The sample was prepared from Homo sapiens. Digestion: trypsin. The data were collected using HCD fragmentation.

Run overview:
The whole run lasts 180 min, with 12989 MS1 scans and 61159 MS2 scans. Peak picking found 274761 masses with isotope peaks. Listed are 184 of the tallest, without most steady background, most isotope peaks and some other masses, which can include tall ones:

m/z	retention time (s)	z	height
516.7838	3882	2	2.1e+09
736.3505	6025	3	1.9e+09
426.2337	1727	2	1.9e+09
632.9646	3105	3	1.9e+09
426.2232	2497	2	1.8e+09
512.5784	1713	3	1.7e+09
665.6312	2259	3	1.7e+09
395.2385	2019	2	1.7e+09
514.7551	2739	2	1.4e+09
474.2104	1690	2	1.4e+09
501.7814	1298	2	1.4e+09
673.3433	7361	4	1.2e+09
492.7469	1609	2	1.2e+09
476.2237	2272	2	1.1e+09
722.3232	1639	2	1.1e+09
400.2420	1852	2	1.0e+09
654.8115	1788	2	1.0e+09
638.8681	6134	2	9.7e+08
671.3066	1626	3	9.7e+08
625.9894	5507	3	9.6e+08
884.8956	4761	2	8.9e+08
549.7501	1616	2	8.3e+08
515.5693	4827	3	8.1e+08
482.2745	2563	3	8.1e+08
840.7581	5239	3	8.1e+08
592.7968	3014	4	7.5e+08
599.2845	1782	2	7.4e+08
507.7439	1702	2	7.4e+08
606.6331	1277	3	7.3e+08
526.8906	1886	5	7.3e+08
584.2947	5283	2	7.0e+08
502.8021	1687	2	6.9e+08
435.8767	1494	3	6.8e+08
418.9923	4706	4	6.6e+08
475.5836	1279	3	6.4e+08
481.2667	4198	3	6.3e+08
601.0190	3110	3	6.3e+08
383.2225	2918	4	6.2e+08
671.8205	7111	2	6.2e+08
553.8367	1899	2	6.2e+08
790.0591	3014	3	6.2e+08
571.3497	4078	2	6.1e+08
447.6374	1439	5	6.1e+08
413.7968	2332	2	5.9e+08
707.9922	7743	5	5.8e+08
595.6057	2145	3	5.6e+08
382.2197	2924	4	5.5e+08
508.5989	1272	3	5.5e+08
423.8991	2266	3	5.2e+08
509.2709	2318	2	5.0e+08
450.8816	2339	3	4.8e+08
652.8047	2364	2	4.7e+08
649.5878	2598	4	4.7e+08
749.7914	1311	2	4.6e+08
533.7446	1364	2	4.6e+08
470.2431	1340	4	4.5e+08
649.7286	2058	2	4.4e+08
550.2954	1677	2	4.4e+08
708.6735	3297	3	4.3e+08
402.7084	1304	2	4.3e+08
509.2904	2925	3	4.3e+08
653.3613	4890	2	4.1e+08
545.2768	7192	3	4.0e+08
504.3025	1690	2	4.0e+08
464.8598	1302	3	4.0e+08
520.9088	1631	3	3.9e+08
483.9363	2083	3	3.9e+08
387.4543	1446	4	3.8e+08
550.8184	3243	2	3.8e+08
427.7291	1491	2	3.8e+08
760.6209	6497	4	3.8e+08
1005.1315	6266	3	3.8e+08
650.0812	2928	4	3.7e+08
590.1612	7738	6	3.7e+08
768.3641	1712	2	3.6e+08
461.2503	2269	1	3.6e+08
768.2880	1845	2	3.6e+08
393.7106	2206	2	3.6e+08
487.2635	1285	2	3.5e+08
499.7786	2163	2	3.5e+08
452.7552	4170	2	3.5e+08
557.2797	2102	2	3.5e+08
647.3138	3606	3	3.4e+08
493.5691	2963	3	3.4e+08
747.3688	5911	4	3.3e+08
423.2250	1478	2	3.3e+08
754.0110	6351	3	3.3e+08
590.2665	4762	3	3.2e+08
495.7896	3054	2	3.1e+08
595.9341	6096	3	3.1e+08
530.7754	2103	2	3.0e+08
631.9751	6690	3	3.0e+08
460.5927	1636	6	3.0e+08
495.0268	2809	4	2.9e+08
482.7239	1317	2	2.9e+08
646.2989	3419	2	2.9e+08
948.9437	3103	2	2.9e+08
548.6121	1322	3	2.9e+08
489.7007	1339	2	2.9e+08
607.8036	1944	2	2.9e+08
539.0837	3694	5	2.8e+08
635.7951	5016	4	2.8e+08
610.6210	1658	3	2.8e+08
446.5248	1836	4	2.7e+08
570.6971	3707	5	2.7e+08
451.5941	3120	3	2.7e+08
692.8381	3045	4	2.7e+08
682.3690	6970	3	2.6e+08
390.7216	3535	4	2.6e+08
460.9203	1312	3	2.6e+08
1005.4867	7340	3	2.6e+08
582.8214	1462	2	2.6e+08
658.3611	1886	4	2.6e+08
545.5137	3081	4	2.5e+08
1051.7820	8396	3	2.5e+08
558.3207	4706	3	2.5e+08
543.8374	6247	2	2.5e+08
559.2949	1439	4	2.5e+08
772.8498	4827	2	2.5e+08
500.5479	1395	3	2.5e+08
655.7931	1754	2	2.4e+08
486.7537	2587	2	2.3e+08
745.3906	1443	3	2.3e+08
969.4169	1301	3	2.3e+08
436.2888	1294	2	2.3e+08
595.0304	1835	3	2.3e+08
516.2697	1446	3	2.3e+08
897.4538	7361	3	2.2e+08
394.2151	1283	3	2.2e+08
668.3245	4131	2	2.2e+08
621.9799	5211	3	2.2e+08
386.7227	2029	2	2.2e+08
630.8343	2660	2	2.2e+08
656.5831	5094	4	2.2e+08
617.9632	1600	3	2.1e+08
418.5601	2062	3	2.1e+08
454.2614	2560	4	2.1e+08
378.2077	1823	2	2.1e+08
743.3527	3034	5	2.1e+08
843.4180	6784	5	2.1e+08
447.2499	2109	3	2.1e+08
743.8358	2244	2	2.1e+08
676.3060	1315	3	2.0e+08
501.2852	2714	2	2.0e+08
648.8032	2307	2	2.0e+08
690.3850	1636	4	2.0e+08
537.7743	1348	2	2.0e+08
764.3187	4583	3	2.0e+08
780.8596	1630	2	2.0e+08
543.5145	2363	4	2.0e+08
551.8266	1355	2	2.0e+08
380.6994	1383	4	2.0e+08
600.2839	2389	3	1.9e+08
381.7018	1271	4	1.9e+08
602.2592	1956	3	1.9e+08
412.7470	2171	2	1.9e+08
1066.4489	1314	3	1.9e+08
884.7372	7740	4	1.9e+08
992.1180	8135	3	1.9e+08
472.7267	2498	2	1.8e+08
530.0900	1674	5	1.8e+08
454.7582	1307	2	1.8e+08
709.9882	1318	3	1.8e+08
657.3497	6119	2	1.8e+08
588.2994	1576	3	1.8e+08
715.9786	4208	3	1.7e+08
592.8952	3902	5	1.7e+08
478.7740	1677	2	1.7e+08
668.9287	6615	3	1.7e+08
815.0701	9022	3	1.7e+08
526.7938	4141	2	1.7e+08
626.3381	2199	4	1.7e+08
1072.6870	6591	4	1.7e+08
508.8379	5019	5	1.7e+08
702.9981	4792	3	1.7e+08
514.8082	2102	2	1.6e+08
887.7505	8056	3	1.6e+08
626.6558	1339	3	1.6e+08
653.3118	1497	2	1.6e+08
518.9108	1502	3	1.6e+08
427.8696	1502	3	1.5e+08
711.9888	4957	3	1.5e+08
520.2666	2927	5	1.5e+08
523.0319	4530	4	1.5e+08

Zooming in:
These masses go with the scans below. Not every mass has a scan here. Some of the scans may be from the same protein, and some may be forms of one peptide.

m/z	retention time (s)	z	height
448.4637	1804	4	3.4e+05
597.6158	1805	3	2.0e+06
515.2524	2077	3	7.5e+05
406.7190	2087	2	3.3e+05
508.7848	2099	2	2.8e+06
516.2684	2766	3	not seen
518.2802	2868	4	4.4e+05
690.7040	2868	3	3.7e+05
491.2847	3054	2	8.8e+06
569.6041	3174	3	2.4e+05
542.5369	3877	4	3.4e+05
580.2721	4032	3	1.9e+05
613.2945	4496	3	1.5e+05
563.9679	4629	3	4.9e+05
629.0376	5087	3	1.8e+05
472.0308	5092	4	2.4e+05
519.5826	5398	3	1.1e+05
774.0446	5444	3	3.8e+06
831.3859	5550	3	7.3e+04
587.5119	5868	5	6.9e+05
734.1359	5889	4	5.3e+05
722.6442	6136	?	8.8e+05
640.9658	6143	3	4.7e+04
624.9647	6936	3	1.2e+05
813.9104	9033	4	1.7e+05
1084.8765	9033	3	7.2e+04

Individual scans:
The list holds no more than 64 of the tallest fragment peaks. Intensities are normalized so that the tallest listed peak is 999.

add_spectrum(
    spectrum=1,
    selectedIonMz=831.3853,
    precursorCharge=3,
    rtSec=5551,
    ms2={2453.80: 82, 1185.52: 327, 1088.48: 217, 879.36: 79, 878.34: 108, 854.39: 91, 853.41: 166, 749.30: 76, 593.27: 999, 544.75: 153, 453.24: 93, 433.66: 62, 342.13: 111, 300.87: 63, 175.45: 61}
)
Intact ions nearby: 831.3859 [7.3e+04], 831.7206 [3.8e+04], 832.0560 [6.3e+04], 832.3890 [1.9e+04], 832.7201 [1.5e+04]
Fragment ions: {"y7": 749.30, "y8": 878.34, "y10": 1088.48, "y10^2+": 544.75, "y11": 1185.52, "y11^2+": 593.27, "b9": 853.41, "int PDE": 342.13}
Interpretation: AAEEPNAAVPDEIPPLEGDEDASR
Posterior probability: 0.60
Competing matches: something else (confidence 0.40)
Source protein: Heat shock protein HSP 90-beta (HSP90AB1, P08238), if the peptide is right

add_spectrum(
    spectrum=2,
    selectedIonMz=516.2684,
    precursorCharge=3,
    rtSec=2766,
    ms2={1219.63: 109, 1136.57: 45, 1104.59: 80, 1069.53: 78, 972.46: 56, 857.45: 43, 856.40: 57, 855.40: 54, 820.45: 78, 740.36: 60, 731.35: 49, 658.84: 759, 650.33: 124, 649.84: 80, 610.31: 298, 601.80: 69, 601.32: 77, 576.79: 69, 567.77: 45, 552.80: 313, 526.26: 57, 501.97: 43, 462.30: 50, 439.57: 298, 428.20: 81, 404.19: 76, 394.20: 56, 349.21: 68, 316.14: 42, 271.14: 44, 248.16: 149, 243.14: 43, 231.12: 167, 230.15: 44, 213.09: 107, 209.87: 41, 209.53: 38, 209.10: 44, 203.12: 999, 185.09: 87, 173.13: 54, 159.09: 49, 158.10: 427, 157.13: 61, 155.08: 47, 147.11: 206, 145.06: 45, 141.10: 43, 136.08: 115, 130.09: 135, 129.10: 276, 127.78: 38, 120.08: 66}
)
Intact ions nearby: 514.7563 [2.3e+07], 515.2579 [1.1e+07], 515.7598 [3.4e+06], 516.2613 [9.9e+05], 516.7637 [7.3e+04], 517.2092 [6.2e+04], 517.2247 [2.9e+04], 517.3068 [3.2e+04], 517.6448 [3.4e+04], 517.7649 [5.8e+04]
Fragment ions: {"y1": 147.11, "y2": 248.16, "y3": 349.21, "y4": 462.30, "y7": 820.45, "y10": 1104.59, "y10^2+": 552.80, "y11": 1219.63, "y11^2+": 610.31, "y12^2+": 658.84, "y12^3+": 439.57, "b2": 231.12, "b12^2+": 650.33, "y1-H2O": 129.10, "y1-NH3": 130.09, "y2-H2O": 230.15, "y11-H2O^2+": 601.32, "y11-NH3^2+": 601.80, "y12-H2O^2+": 649.84, "a2": 203.12, "int PD-CO": 185.09, "int PD": 213.09}
Interpretation: MVPDGNLSRDLTTK
Posterior probability: 0.99
Competing matches: -
Source protein: Pseudouridine-5'-phosphatase (PUDP, Q08623)

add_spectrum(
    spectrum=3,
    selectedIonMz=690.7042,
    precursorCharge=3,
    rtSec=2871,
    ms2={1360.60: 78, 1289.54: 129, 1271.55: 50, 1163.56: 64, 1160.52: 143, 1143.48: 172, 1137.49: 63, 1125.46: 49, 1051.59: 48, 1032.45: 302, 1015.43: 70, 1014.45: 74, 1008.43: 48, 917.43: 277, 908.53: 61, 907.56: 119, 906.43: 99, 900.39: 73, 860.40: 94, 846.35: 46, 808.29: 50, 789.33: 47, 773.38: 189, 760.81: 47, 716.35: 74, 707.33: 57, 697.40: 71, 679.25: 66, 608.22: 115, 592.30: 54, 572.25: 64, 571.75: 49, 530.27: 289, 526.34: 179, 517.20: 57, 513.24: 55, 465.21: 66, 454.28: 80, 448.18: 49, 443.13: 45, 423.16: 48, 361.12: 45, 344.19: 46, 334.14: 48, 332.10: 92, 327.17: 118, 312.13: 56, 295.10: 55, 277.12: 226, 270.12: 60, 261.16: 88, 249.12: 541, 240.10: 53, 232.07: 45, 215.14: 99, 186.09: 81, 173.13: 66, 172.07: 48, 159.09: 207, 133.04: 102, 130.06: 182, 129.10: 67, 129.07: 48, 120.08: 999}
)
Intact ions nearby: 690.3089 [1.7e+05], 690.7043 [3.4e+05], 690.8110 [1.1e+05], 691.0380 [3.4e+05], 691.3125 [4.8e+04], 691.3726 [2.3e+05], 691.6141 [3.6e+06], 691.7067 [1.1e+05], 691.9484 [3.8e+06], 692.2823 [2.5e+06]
Fragment ions: {"y5": 526.34, "y7": 697.40, "y9^2+": 454.28, "y11": 1051.59, "b8": 906.43, "b11": 1163.56, "y1-H2O": 129.10, "a2": 173.13, "imm. F": 120.08, "imm. C(cam)": 133.04}
Interpretation: SLGRFC(cam)GQLGSPLGNPPGKK
Posterior probability: 0.90
Competing matches: -
Source protein: Complement C1r subcomponent (C1R, P00736)

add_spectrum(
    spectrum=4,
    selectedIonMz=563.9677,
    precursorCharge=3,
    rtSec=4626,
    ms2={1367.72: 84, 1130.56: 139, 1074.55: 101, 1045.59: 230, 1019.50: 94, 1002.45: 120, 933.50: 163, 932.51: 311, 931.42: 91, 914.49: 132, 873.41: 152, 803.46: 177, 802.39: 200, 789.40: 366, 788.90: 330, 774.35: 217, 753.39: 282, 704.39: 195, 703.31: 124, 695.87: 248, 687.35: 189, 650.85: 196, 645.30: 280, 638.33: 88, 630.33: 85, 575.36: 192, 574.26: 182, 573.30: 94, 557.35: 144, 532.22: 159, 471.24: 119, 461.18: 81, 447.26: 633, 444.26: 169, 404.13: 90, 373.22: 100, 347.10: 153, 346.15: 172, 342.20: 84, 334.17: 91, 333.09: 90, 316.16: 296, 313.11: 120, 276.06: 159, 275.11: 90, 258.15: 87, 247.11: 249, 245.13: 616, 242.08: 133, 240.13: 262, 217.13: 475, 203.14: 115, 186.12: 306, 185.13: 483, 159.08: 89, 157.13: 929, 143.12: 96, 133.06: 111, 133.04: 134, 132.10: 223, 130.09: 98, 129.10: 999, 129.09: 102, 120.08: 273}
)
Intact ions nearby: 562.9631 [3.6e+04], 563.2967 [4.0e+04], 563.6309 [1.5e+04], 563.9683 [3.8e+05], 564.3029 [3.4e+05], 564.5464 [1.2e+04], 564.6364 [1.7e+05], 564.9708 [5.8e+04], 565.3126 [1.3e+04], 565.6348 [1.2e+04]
Fragment ions: none
Interpretation: unidentified

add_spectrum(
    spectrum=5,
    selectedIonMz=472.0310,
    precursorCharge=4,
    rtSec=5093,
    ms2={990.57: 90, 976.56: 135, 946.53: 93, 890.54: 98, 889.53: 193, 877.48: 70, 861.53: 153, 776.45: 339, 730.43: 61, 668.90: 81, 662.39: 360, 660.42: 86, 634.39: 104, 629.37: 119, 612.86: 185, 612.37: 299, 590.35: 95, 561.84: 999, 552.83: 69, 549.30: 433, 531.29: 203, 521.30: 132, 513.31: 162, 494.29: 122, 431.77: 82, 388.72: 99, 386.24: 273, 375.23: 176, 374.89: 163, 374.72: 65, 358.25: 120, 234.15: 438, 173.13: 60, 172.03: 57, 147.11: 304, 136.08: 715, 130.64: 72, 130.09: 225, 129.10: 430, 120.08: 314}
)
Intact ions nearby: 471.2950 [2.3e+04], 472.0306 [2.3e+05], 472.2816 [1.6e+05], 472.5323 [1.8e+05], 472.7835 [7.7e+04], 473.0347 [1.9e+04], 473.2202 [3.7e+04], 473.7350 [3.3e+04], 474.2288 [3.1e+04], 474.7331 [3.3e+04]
Fragment ions: {"y1": 147.11, "y2": 234.15, "y4": 494.29, "y8^2+": 513.31, "y9^2+": 561.84, "y9^3+": 374.89, "y10^2+": 612.37, "y11^2+": 668.90, "b4": 386.24, "b5": 549.30, "b6": 662.39, "y1-H2O": 129.10, "y1-NH3": 130.09, "y5-NH3": 590.35, "y9-H2O^2+": 552.83, "b5-H2O": 531.29, "a4": 358.25, "a6": 634.39, "int PYRVI": 629.37, "int PYRVIF": 776.45, "imm. F": 120.08, "imm. Y": 136.08, "y9^3+ isotope": 375.23}
Interpretation: KGTVYLTPYRVIFLSK
Posterior probability: 0.99
Competing matches: -
Source protein: WW domain-binding protein 2 (WBP2, Q969T9)

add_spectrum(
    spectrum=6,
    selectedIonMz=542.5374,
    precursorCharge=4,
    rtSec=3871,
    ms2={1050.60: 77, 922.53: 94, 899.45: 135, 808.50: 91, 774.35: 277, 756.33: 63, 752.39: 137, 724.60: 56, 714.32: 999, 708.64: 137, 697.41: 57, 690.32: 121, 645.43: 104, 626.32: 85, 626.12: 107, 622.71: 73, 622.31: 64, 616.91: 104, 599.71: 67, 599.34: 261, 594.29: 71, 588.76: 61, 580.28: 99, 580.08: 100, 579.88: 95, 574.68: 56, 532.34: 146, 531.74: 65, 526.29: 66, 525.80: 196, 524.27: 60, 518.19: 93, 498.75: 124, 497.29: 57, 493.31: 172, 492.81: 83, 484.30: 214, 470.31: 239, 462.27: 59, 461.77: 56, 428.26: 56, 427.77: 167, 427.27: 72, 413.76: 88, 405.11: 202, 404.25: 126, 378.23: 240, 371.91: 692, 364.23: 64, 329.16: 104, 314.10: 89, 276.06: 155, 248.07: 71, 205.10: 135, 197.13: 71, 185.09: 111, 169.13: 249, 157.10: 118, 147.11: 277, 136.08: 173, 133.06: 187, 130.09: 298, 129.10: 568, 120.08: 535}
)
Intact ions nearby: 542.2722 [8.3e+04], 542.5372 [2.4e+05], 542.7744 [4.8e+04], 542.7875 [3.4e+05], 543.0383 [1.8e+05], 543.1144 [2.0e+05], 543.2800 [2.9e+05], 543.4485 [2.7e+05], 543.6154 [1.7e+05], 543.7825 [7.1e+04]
Fragment ions: {"y1": 147.11, "y4": 404.25, "y5": 532.34, "y6": 645.43, "y7": 808.50, "y8": 922.53, "y8^2+": 461.77, "y9^2+": 497.29, "y10": 1050.60, "y10^2+": 525.80, "y11^2+": 599.34, "b2": 276.06, "b3": 405.11, "b4": 518.19, "b6": 774.35, "y1-H2O": 129.10, "y1-NH3": 130.09, "b6-H2O": 756.33, "a2": 248.07, "int YIKG": 462.27, "imm. F": 120.08, "imm. Y": 136.08}
Interpretation: DC(cam)EIKQPVFGANYIKGTVK
Posterior probability: 0.99
Competing matches: -
Source protein: WW domain-binding protein 2 (WBP2, Q969T9)

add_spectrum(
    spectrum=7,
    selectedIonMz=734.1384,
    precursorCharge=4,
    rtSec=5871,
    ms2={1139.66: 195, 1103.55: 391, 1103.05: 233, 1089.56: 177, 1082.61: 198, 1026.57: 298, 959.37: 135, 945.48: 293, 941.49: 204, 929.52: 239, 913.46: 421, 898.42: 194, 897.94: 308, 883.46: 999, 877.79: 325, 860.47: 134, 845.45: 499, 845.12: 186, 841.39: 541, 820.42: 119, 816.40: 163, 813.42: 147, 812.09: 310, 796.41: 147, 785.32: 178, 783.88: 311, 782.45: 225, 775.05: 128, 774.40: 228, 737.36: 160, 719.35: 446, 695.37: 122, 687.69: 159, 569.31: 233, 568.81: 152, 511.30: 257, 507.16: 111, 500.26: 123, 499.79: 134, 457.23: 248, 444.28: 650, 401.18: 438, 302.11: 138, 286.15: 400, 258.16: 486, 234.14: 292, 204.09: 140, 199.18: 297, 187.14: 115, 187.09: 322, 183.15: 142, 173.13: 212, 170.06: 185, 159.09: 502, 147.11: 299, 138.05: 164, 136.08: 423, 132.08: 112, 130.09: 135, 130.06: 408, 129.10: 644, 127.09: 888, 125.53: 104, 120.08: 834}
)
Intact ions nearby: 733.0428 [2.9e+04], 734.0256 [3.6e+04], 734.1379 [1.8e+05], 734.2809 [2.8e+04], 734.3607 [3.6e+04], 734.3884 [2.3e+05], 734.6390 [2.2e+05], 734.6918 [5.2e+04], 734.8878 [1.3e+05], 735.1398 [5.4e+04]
Fragment ions: {"y1": 147.11, "y2": 234.14, "y4": 444.28, "y7": 695.37, "y10^2+": 511.30, "y11^2+": 568.81, "y14^2+": 719.35, "y15^2+": 783.88, "y16^2+": 841.39, "y17^2+": 897.94, "y22^3+": 774.40, "y23^3+": 812.09, "y24^3+": 845.12, "y25^3+": 883.46, "y26^3+": 945.48, "b2": 286.15, "b3": 401.18, "b9": 1026.57, "b10": 1139.66, "y1-H2O": 129.10, "y1-NH3": 130.09, "a2": 258.16, "int WD": 302.11, "imm. W": 159.09}
Interpretation: VWDVIGRSLIIDEGEDDLGRGGHPLSK
Posterior probability: 0.99
Competing matches: -
Source protein: Copper chaperone for superoxide dismutase (CCS, O14618)

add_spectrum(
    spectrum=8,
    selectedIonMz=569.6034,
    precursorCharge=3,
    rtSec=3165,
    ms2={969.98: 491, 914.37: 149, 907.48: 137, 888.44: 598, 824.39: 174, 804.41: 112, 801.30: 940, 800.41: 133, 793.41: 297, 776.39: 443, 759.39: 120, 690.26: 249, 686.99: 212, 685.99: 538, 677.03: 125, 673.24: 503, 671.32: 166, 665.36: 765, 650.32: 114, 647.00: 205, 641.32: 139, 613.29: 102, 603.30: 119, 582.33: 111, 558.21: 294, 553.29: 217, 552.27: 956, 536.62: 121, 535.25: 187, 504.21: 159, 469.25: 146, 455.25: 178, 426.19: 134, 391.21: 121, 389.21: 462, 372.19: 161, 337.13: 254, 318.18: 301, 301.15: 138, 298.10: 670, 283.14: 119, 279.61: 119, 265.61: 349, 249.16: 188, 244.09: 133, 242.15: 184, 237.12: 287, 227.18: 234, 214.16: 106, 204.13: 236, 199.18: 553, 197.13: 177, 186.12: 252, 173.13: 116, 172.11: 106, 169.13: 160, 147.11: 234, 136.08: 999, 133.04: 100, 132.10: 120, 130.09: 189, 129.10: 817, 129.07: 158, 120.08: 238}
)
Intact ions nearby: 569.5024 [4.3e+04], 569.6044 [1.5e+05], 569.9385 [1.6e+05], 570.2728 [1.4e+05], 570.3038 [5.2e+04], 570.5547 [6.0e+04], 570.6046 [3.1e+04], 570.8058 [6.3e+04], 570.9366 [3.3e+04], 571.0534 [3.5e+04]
Fragment ions: {"y1": 147.11, "y2": 204.13, "y3": 318.18, "y4": 389.21, "y5": 552.27, "y6": 665.36, "y7": 793.41, "b2": 298.10, "b4": 558.21, "b4^2+": 279.61, "b5": 673.24, "b5^2+": 337.13, "b6": 801.30, "b7": 914.37, "y1-H2O": 129.10, "y1-NH3": 130.09, "y2-H2O": 186.12, "y3-NH3": 301.15, "y4-NH3": 372.19, "y5-NH3": 535.25, "y7-NH3": 776.39, "int QL-CO": 214.16, "int QL": 242.15, "int DQ": 244.09, "int PYDQ": 504.21, "imm. C(cam)": 133.04, "imm. Y": 136.08}
Interpretation: HC(cam)PYDQLQIYANGK
Posterior probability: 0.99
Competing matches: -
Source protein: Complement C1r subcomponent (C1R, P00736)

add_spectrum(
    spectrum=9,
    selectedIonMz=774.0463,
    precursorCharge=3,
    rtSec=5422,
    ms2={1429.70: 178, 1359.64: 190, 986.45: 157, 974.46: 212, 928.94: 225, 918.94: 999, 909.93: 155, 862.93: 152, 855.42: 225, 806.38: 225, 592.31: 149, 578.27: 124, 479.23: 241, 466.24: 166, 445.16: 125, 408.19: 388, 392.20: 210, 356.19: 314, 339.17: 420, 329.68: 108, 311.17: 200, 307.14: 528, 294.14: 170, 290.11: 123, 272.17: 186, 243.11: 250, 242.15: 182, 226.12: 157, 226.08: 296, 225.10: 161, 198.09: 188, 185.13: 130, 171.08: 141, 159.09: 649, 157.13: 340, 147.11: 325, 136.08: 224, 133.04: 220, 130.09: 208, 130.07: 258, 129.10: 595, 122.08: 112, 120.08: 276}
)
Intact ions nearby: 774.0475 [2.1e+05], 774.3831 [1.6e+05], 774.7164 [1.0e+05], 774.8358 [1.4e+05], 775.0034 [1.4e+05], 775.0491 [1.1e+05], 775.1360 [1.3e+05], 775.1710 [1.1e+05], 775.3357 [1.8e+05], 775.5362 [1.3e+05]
Fragment ions: {"y1": 147.11, "y2": 307.14, "y3": 408.19, "y4": 479.23, "y5": 592.31, "y12^2+": 806.38, "y14^2+": 918.94, "b2": 243.11, "b3": 356.19, "y1-H2O": 129.10, "y1-NH3": 130.09, "y2-NH3": 290.11, "y14-H2O^2+": 909.93, "y15-NH3^2+": 974.46, "b2-H2O": 225.10, "b2-NH3": 226.08, "b3-NH3": 339.17, "b4-H2O": 466.24, "int IA-CO": 157.13, "int IA": 185.13, "int QP": 226.12, "int LQ": 242.15, "imm. F": 120.08, "imm. C(cam)": 133.04, "imm. Y": 136.08}
Interpretation: QNLQPQYQFRDYFIATC(cam)K
Posterior probability: 0.99
Competing matches: -
Source protein: Complement C1r subcomponent (C1R, P00736)

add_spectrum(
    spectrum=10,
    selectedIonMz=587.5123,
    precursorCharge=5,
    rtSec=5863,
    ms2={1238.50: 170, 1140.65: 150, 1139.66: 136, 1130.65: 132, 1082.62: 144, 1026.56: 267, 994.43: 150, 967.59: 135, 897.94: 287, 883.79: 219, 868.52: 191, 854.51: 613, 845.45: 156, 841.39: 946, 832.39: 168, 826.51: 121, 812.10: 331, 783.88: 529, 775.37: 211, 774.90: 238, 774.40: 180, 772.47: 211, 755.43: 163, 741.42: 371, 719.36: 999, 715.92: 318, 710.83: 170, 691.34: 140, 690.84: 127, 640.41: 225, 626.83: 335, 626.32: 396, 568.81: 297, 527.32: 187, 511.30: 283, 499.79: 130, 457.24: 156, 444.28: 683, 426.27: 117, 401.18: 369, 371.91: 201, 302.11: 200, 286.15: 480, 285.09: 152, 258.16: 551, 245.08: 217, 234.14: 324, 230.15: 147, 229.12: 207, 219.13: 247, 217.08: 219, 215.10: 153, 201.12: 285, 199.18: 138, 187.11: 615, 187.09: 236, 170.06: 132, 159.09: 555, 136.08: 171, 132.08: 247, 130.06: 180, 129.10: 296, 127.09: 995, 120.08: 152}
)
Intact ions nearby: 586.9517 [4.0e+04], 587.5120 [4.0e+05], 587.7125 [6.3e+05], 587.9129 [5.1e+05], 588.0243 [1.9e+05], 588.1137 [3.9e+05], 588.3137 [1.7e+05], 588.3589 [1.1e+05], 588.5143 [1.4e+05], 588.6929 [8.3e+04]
Same neutral mass as scan 7, at another charge and at about the same time. Shared peaks include that scan's y10^2+, y11^2+, y14^2+, y15^2+, y16^2+, y17^2+, y22^3+ and y23^3+.
Fragment ions: {"y2": 234.14, "y4": 444.28, "y10^2+": 511.30, "y11^2+": 568.81, "y12^2+": 626.32, "y13^2+": 690.84, "y14^2+": 719.36, "y15^2+": 783.88, "y16^2+": 841.39, "y17^2+": 897.94, "y22^3+": 774.40, "y23^3+": 812.10, "b2": 286.15, "b3": 401.18, "b9": 1026.56, "b10": 1139.66, "y1-H2O": 129.10, "y4-H2O": 426.27, "y14-NH3^2+": 710.83, "y15-NH3^2+": 775.37, "y16-H2O^2+": 832.39, "a2": 258.16, "int DV-CO": 187.11, "int SL": 201.12, "int DV": 215.10, "int DE-CO": 217.08, "int ID": 229.12, "int DE": 245.08, "int WD": 302.11, "imm. W": 159.09, "y13^2+ isotope": 691.34, "b10 isotope": 1140.65}
Interpretation: VWDVIGRSLIIDEGEDDLGRGGHPLSK
Posterior probability: 0.99
Competing matches: -
Source protein: Copper chaperone for superoxide dismutase (CCS, O14618)

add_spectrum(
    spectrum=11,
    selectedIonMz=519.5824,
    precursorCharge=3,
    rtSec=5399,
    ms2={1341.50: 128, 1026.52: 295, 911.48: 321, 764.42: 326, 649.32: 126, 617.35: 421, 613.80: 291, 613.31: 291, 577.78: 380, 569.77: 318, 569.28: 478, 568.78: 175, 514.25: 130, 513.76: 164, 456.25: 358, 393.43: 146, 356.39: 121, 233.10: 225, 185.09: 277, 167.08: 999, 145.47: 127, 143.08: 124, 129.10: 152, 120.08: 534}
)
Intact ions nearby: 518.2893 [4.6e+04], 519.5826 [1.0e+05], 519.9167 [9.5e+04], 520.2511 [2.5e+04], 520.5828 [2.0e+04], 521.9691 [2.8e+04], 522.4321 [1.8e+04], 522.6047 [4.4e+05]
Fragment ions: {"y4": 617.35, "y5": 764.42, "y6": 911.48, "y6^2+": 456.25, "y7": 1026.52, "y7^2+": 513.76, "y8^2+": 577.78, "y9^2+": 613.31, "y1-H2O": 129.10, "y8-H2O^2+": 568.78, "y8-NH3^2+": 569.28, "a2": 233.10, "int AA": 143.08, "imm. F": 120.08}
Interpretation: EMAAQDFFQRWK
Posterior probability: 0.99
Competing matches: -
Source protein: AP-2 complex subunit alpha-1 (AP2A1, O95782)

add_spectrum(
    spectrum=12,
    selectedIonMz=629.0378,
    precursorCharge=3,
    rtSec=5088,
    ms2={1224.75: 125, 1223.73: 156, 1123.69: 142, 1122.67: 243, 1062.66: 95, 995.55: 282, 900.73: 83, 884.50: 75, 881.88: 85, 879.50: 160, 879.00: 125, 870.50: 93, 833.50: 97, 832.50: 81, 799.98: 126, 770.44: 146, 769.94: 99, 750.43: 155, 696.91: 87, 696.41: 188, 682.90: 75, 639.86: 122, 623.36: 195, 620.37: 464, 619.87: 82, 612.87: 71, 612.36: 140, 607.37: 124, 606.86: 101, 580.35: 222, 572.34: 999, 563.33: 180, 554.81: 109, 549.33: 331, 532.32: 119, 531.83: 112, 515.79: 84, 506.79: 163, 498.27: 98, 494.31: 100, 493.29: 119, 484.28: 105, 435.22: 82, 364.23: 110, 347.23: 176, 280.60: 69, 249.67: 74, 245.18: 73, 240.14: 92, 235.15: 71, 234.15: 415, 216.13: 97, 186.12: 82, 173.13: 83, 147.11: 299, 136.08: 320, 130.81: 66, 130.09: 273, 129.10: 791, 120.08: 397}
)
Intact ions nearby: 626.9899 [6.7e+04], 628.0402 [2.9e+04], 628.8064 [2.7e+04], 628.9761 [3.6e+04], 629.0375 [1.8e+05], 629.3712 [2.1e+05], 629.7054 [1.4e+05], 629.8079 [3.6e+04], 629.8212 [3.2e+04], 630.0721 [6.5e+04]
Same neutral mass as scan 5, at another charge and at about the same time. Recurring here: that scan's y1, y2 and y10^2+.
Fragment ions: {"y1": 147.11, "y2": 234.15, "y3": 347.23, "y9": 1122.67, "y10": 1223.73, "y10^2+": 612.36, "y12^2+": 750.43, "y13^2+": 799.98, "y15^2+": 879.00, "b2": 186.12, "b11^2+": 639.86, "b12^2+": 696.41, "b13^2+": 769.94, "y1-H2O": 129.10, "y1-NH3": 130.09, "y2-H2O": 216.13, "y15-NH3^2+": 870.50, "precursor-NH3^3+": 623.36, "int YRVI": 532.32, "imm. F": 120.08, "imm. Y": 136.08, "b13^2+ isotope": 770.44, "y15^2+ isotope": 879.50}
Interpretation: KGTVYLTPYRVIFLSK
Posterior probability: 0.99
Competing matches: -
Source protein: WW domain-binding protein 2 (WBP2, Q969T9)

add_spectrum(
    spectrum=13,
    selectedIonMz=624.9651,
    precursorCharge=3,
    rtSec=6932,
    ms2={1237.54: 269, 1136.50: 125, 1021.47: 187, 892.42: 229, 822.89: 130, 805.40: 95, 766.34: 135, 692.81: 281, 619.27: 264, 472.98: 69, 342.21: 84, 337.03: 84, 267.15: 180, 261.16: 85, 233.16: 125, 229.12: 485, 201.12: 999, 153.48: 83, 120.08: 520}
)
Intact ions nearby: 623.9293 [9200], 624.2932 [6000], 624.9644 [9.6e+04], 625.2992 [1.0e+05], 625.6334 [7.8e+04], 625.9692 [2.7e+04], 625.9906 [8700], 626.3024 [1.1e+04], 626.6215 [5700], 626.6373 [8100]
Fragment ions: {"y7": 805.40, "y8": 892.42, "y9": 1021.47, "y10": 1136.50, "y11": 1237.54, "y11^2+": 619.27, "y12^2+": 692.81, "y13^2+": 766.34, "y14^2+": 822.89, "b2": 229.12, "b3": 342.21, "a2": 201.12, "int LF-CO": 233.16, "int LF": 261.16, "imm. F": 120.08}
Interpretation: DLLFFTDESGDSRGWK
Posterior probability: 0.99
Competing matches: -
Source protein: Complement C1r subcomponent (C1R, P00736)

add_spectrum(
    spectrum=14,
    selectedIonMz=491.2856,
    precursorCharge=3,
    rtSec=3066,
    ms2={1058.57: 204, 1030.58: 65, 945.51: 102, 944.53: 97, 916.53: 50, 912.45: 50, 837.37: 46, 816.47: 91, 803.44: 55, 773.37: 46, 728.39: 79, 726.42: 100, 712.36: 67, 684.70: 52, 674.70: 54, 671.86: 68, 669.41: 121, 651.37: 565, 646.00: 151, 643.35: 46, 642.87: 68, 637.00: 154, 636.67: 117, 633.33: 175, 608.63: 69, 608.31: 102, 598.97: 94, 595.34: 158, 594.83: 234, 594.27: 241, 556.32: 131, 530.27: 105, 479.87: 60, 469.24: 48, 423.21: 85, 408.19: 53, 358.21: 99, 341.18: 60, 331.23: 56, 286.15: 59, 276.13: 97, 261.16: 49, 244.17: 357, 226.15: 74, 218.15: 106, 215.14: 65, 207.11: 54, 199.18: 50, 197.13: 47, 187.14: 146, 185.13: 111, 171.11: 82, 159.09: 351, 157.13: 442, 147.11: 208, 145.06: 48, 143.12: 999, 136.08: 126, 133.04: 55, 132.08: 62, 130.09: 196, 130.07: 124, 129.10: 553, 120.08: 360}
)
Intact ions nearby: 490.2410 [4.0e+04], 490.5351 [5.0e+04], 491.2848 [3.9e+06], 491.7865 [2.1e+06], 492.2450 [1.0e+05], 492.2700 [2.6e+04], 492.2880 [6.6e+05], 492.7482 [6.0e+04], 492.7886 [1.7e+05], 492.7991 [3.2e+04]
Fragment ions: {"y1": 147.11, "y2": 244.17, "y3": 358.21, "y5": 633.33, "y7": 803.44, "y11^2+": 594.83, "y12^2+": 651.37, "b2": 171.11, "b7": 669.41, "b8": 726.42, "y1-H2O": 129.10, "y1-NH3": 130.09, "y2-H2O": 226.15, "y3-NH3": 341.18, "y4-NH3": 469.24, "a2": 143.12, "int IA-CO": 157.13, "int IA": 185.13, "int FQ": 276.13, "imm. F": 120.08}
Interpretation: GIIARSAGLFQNPK
Posterior probability: 0.99
Competing matches: -
Source protein: Copper chaperone for superoxide dismutase (CCS, O14618)

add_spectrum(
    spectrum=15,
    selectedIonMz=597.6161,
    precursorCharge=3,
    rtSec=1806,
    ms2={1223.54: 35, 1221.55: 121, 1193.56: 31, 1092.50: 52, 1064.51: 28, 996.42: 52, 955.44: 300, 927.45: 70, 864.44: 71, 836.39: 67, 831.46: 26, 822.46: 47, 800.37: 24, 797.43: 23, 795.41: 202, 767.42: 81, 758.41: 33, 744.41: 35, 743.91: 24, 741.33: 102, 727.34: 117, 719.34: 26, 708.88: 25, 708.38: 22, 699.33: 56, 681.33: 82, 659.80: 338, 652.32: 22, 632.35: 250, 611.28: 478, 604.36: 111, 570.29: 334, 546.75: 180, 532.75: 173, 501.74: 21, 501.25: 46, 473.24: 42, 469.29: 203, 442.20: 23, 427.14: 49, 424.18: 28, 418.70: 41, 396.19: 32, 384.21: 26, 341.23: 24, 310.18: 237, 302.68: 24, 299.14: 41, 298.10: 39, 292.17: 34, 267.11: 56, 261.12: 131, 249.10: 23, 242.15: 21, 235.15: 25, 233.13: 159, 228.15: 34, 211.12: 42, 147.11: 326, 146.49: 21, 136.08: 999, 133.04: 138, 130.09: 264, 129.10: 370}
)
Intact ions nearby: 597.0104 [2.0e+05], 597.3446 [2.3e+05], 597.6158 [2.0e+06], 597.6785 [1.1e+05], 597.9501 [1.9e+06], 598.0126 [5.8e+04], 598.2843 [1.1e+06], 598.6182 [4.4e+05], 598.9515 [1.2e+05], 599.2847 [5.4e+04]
Fragment ions: {"y1": 147.11, "y2": 310.18, "y3": 473.24, "y4": 570.29, "y5": 699.33, "y6": 836.39, "y6^2+": 418.70, "y7": 996.42, "b2": 228.15, "b3": 341.23, "b4": 469.29, "b4^2+": 235.15, "b5": 632.35, "b6": 795.41, "b7": 955.44, "b8": 1092.50, "b8^2+": 546.75, "b9": 1221.55, "b9^2+": 611.28, "b10^2+": 659.80, "b11^2+": 741.33, "y1-H2O": 129.10, "y1-NH3": 130.09, "y2-H2O": 292.17, "y5-H2O": 681.33, "b2-NH3": 211.12, "a5": 604.36, "a6": 767.42, "a7": 927.45, "a8": 1064.51, "int PY-CO": 233.13, "int IQ": 242.15, "int HE-H2O": 249.10, "int PY": 261.12, "int HE": 267.11, "int C(cam)H": 298.10, "int PYY": 424.18, "int C(cam)HE": 427.14, "imm. C(cam)": 133.04, "imm. Y": 136.08}
Interpretation: ARIQYYC(cam)HEPYYK
Posterior probability: 0.99
Competing matches: -
Source protein: Complement C1r subcomponent (C1R, P00736)

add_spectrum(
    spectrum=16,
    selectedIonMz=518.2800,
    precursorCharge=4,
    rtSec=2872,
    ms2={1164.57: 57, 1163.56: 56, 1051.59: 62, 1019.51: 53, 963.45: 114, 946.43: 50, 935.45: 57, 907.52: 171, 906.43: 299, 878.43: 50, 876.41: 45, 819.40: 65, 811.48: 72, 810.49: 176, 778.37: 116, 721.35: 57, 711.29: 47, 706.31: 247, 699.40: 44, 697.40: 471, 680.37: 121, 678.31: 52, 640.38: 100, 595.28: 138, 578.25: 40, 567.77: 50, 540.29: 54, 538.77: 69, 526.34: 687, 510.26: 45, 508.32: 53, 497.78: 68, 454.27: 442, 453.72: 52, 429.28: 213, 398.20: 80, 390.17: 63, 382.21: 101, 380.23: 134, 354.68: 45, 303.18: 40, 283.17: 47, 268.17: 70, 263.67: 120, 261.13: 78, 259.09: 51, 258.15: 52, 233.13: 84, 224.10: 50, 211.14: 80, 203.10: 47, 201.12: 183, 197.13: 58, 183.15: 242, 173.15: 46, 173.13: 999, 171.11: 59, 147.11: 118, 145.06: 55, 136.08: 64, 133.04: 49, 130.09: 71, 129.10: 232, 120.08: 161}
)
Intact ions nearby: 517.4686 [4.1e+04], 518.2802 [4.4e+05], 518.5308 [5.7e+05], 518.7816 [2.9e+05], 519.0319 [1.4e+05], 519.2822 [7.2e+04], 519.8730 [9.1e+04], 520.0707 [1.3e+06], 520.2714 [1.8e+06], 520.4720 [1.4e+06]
The same neutral mass as scan 3, in a different charge state and at about the same time. The peaks in common include that scan's b8, b11, y5, y7, y9^2+ and y11.
Fragment ions: {"y1": 147.11, "y4": 429.28, "y5": 526.34, "y5^2+": 263.67, "y6": 640.38, "y7": 697.40, "y8": 810.49, "y9^2+": 454.27, "y9^3+": 303.18, "y10^2+": 497.78, "y11": 1051.59, "b2": 201.12, "b3": 258.15, "b6": 721.35, "b7": 778.37, "b8": 906.43, "b8^2+": 453.72, "b9": 1019.51, "b9^2+": 510.26, "b10^2+": 538.77, "b11": 1163.56, "y1-H2O": 129.10, "y1-NH3": 130.09, "y7-NH3": 680.37, "a2": 173.13, "a8": 878.43, "int GS": 145.06, "int LG": 171.11, "int PL-CO": 183.15, "int PL": 211.14, "int PLG": 268.17, "int PGK": 283.17, "int PPGK": 380.23, "int PLGN": 382.21, "imm. F": 120.08, "imm. C(cam)": 133.04, "b11 isotope": 1164.57}
Interpretation: SLGRFC(cam)GQLGSPLGNPPGKK
Posterior probability: 0.99
Competing matches: -
Source protein: Complement C1r subcomponent (C1R, P00736)

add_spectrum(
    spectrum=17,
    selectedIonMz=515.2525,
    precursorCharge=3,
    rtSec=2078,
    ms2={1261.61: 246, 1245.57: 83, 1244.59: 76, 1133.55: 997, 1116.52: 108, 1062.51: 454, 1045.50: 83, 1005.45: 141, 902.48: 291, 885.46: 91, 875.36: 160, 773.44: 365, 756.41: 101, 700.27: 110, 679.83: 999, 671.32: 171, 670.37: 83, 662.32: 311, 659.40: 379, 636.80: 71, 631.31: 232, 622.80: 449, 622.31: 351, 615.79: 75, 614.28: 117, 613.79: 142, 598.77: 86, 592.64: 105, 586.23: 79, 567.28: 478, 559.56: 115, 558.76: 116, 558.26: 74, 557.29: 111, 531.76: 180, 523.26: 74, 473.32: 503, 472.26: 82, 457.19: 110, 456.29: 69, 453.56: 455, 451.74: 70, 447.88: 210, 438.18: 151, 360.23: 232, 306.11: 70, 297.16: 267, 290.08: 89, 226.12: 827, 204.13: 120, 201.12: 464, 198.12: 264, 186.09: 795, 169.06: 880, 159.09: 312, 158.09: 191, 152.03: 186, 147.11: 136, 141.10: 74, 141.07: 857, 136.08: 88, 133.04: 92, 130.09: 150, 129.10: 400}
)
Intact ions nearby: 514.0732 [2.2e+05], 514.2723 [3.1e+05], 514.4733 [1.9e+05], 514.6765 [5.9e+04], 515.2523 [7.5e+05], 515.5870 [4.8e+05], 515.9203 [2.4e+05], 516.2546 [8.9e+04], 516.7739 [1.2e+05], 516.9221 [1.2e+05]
Fragment ions: {"y1": 147.11, "y2": 204.13, "y3": 360.23, "y4": 473.32, "y5": 659.40, "y6": 773.44, "y7": 902.48, "y7^2+": 451.74, "y8": 1062.51, "y8^2+": 531.76, "y9": 1133.55, "y9^2+": 567.28, "y10": 1261.61, "y10^2+": 631.31, "y11^2+": 679.83, "y11^3+": 453.56, "b2": 186.09, "y1-H2O": 129.10, "y1-NH3": 130.09, "y4-NH3": 456.29, "y6-NH3": 756.41, "y7-NH3": 885.46, "y9-NH3": 1116.52, "y9-NH3^2+": 558.76, "y10-NH3": 1244.59, "y10-H2O^2+": 622.31, "y10-NH3^2+": 622.80, "y11-NH3^2+": 671.32, "b2-NH3": 169.06, "a2": 158.09, "int PQ-CO": 198.12, "int PQ": 226.12, "int C(cam)E": 290.08, "int PQA": 297.16, "int PQAC(cam)": 457.19, "int PQAC(cam)E": 586.23, "int PQAC(cam)EN": 700.27, "imm. C(cam)": 133.04, "imm. W": 159.09}
Interpretation: ANPQAC(cam)ENWLRGK
Posterior probability: 0.99
Competing matches: -
Source protein: Complement C1r subcomponent (C1R, P00736)

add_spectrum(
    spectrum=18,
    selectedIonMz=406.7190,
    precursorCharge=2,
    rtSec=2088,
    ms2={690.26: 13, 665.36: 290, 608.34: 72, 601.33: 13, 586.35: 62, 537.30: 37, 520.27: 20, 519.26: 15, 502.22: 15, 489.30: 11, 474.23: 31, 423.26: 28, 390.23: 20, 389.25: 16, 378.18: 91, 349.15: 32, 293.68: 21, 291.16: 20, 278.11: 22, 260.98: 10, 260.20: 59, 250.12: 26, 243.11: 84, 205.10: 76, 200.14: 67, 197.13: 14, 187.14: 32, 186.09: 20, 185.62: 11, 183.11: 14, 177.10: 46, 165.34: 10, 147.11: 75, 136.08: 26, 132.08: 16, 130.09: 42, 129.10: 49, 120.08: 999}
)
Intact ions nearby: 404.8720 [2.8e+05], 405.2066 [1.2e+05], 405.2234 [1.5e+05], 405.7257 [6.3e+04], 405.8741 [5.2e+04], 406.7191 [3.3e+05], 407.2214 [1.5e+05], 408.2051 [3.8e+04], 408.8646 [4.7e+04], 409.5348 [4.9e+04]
Fragment ions: {"y1": 147.11, "y2": 260.20, "y3": 423.26, "y4": 537.30, "y5": 608.34, "y6": 665.36, "b2": 205.10, "y1-H2O": 129.10, "y1-NH3": 130.09, "y4-NH3": 520.27, "a2": 177.10, "int AN": 186.09, "int GAN": 243.11, "int NY-CO": 250.12, "int NY": 278.11, "int ANY": 349.15, "imm. F": 120.08, "imm. Y": 136.08}
Interpretation: FGANYIK
Posterior probability: 0.99
Competing matches: -
Source protein: WW domain-binding protein 2 (WBP2, Q969T9)

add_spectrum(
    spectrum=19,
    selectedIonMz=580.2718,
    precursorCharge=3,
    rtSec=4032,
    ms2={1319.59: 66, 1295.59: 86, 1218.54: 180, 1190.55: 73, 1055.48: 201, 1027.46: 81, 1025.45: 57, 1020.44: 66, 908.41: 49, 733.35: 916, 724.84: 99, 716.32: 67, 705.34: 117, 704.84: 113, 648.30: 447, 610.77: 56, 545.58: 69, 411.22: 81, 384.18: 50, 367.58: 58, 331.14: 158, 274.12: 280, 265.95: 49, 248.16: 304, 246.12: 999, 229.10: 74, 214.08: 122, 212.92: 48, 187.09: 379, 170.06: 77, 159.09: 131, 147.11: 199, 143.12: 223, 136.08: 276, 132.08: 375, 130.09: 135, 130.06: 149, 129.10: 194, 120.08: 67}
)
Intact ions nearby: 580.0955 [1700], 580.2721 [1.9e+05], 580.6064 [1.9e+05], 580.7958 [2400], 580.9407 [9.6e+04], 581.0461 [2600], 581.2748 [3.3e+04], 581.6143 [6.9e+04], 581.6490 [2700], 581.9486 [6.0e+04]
Fragment ions: {"y1": 147.11, "y2": 248.16, "y3": 411.22, "y11": 1295.59, "y11^2+": 648.30, "y12^2+": 704.84, "y13^2+": 733.35, "b2": 274.12, "b3": 331.14, "y1-H2O": 129.10, "y1-NH3": 130.09, "y13-NH3^2+": 724.84, "a2": 246.12, "imm. F": 120.08, "imm. Y": 136.08, "imm. W": 159.09, "y12^2+ isotope": 705.34}
Interpretation: SWGIGC(cam)SRGYGFYTK
Posterior probability: 0.90
Competing matches: -
Source protein: Complement C1r subcomponent (C1R, P00736)

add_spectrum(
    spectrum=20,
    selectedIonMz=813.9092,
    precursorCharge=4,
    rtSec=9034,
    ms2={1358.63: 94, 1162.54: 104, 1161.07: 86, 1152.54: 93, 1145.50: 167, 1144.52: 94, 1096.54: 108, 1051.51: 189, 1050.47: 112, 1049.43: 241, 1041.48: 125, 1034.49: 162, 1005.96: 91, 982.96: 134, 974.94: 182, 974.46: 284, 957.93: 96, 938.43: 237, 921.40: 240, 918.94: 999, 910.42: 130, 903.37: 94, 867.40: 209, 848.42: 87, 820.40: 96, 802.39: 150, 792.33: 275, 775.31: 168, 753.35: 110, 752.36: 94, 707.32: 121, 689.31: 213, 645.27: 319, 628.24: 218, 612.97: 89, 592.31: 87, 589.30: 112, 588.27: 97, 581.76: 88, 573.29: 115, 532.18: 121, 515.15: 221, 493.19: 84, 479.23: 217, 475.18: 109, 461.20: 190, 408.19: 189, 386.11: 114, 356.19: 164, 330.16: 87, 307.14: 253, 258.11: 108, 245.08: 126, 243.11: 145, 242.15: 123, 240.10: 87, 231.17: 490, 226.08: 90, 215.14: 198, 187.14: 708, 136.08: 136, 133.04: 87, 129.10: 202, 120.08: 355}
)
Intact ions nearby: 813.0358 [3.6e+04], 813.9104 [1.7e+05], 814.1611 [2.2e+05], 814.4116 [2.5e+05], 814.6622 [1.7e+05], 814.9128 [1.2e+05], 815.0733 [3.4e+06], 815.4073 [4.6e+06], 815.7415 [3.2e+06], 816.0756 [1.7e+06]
Against scan 9, this peptide measures about 932.49 Da heavier. The peaks in common include scan 9's y2, y3, y4, y5 and y14^2+.
Fragment ions: {"y2": 307.14, "y3": 408.19, "y4": 479.23, "y5": 592.31, "y14^2+": 918.94, "y14^3+": 612.97, "y15^2+": 982.96, "y17^2+": 1096.54, "b2": 215.14, "b3": 330.16, "b6": 707.32, "b7": 820.40, "y1-H2O": 129.10, "y14-NH3^2+": 910.42, "y15-NH3^2+": 974.46, "b5-H2O": 588.27, "b6-H2O": 689.31, "b7-H2O": 802.39, "a2": 187.14, "int IQ": 242.15, "int QN": 243.11, "int DE": 245.08, "int IQN": 356.19, "int DEFT": 493.19, "imm. F": 120.08, "imm. C(cam)": 133.04, "imm. Y": 136.08}
Interpretation: TLDEFTIIQNLQPQYQFRDYFIATC(cam)K
Posterior probability: 0.90
Competing matches: -
Source protein: Complement C1r subcomponent (C1R, P00736)

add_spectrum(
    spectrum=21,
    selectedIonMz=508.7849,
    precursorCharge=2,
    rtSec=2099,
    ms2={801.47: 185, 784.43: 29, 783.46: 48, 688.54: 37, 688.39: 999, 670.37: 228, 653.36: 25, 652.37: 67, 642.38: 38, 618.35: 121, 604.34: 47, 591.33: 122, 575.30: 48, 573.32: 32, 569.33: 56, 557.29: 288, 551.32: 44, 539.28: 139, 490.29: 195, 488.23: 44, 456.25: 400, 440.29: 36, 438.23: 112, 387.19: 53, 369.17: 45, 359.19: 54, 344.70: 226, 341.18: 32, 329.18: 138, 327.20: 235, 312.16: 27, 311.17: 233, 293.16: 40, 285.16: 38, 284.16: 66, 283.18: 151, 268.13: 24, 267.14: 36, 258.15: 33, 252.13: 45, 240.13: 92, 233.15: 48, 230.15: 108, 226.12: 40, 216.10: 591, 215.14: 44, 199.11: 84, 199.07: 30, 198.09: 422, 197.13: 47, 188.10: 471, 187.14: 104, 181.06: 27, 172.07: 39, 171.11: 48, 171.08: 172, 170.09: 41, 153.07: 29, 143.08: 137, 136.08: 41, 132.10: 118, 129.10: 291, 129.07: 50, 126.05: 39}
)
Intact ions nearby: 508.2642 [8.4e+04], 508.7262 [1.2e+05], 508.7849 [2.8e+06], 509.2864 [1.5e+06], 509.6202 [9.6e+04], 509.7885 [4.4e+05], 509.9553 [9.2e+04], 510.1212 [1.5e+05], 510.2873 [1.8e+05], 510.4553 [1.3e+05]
Fragment ions: {"y1": 132.10, "y2": 233.15, "y4": 490.29, "y5": 591.33, "y6": 688.39, "y6^2+": 344.70, "y7": 801.47, "b2": 216.10, "b3": 329.18, "y2-H2O": 215.14, "y5-H2O": 573.32, "y6-H2O": 670.37, "y7-H2O": 783.46, "b2-H2O": 198.09, "b2-NH3": 199.07, "b3-H2O": 311.17, "b3-NH3": 312.16, "a2": 188.10, "int PT-CO": 171.11, "int PT": 199.11, "int TK": 230.15, "int KE-H2O": 240.13, "int KE": 258.15, "int PTK": 327.20, "int TKE-H2O": 341.18, "int TKE": 359.19, "int LPTK": 440.29, "int PTKE": 456.25, "int PTKET": 557.29}
Interpretation: NTLPTKETI
Posterior probability: 0.99
Competing matches: -
Source protein: Thymosin beta-10 (TMSB10, P63313)

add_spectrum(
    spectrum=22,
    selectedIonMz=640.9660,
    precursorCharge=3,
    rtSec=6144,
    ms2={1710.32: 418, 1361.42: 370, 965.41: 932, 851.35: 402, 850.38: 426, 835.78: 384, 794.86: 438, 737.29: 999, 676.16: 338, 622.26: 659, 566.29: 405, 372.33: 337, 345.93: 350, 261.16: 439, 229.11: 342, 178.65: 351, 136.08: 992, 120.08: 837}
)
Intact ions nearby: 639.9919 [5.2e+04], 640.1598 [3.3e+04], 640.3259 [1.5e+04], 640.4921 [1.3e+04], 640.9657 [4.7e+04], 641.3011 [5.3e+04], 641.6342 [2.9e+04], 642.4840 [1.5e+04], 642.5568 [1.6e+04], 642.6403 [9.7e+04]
Fragment ions: {"y5": 622.26, "y6": 737.29, "y7": 850.38, "y8": 965.41, "b2": 261.16, "imm. F": 120.08, "imm. Y": 136.08}
Interpretation: FLAYYQAVDLDEC(cam)ASR
Posterior probability: 0.90
Competing matches: -
Source protein: Complement C1r subcomponent (C1R, P00736)

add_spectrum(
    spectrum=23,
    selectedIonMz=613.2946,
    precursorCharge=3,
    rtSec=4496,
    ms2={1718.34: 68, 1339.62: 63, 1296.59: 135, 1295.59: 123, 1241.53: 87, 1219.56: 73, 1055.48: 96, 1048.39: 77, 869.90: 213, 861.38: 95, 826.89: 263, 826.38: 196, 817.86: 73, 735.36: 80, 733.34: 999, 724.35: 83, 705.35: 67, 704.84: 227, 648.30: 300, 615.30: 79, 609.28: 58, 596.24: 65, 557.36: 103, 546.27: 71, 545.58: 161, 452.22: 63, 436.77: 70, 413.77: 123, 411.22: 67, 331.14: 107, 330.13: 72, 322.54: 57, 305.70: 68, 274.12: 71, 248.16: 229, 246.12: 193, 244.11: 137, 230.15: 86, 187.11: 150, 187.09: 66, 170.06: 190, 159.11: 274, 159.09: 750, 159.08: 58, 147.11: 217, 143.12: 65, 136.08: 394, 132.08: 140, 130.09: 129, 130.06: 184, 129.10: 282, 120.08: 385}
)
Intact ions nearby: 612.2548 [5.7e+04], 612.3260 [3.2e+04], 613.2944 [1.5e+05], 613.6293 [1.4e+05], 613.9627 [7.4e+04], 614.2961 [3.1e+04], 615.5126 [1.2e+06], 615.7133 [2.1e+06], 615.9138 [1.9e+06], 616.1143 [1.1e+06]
Against scan 19, the neutral mass is about 99.07 Da heavier. Recurring here: scan 19's y1, y2, y3, y11, y11^2+, y12^2+ and y13^2+.
Fragment ions: {"y1": 147.11, "y2": 248.16, "y3": 411.22, "y5": 615.30, "y11": 1295.59, "y11^2+": 648.30, "y12^2+": 704.84, "y13^2+": 733.34, "y14^2+": 826.38, "y15^2+": 869.90, "b2": 187.11, "y1-H2O": 129.10, "y1-NH3": 130.09, "y2-H2O": 230.15, "y13-H2O^2+": 724.35, "y14-NH3^2+": 817.86, "y15-NH3^2+": 861.38, "a2": 159.11, "int WG": 244.11, "int SW-CO": 246.12, "int SW": 274.12, "int SWG": 331.14, "imm. F": 120.08, "imm. Y": 136.08, "imm. W": 159.09, "y14^2+ isotope": 826.89, "y11 isotope": 1296.59}
Interpretation: VSWGIGC(cam)SRGYGFYTK
Posterior probability: 0.99
Competing matches: -
Source protein: Complement C1r subcomponent (C1R, P00736)

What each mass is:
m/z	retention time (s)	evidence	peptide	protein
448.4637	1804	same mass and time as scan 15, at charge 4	ARIQYYC(cam)HEPYYK	C1R
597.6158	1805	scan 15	ARIQYYC(cam)HEPYYK	C1R
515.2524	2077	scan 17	ANPQAC(cam)ENWLRGK	C1R
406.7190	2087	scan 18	FGANYIK	WBP2
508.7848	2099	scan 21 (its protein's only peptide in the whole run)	NTLPTKETI	TMSB10 (rests on one peptide)
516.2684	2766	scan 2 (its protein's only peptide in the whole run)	MVPDGNLSRDLTTK	PUDP (rests on one peptide)
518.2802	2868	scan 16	SLGRFC(cam)GQLGSPLGNPPGKK	C1R
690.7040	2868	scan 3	SLGRFC(cam)GQLGSPLGNPPGKK	C1R
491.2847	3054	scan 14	GIIARSAGLFQNPK	CCS
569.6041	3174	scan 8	HC(cam)PYDQLQIYANGK	C1R
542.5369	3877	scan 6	DC(cam)EIKQPVFGANYIKGTVK	WBP2
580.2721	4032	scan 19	SWGIGC(cam)SRGYGFYTK	C1R
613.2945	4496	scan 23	VSWGIGC(cam)SRGYGFYTK	C1R
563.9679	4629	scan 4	unassigned	-
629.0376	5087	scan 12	KGTVYLTPYRVIFLSK	WBP2
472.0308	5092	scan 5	KGTVYLTPYRVIFLSK	WBP2
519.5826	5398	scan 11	EMAAQDFFQRWK	AP2A1
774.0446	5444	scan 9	QNLQPQYQFRDYFIATC(cam)K	C1R
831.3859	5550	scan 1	AAEEPNAAVPDEIPPLEGDEDASR (uncertain)	HSP90AB1, if the peptide is right
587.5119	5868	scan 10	VWDVIGRSLIIDEGEDDLGRGGHPLSK	CCS
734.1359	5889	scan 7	VWDVIGRSLIIDEGEDDLGRGGHPLSK	CCS
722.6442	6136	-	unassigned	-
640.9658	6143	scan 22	FLAYYQAVDLDEC(cam)ASR	C1R
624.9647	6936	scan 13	DLLFFTDESGDSRGWK	C1R
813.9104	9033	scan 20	TLDEFTIIQNLQPQYQFRDYFIATC(cam)K	C1R
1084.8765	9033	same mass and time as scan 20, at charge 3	TLDEFTIIQNLQPQYQFRDYFIATC(cam)K	C1R

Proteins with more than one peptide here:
- Scans 3, 8, 9, 13, 15, 16, 17, 19, 20, 22 and 23: 10 peptides of Complement C1r subcomponent (C1R, P00736). These scans cover residues 84-103, 134-149, 249-262, 284-299, 314-339, 400-412, 615-627 and 674-689 of its 705 residues.
- Scans 5, 6, 12 and 18: 3 peptides of WW domain-binding protein 2 (WBP2, Q969T9). These scans cover residues 47-62 and 79-97 of its 261 residues.
- Scans 7, 10 and 14: 2 peptides of Copper chaperone for superoxide dismutase (CCS, O14618). These scans cover residues 190-216 and 228-241 of its 274 residues.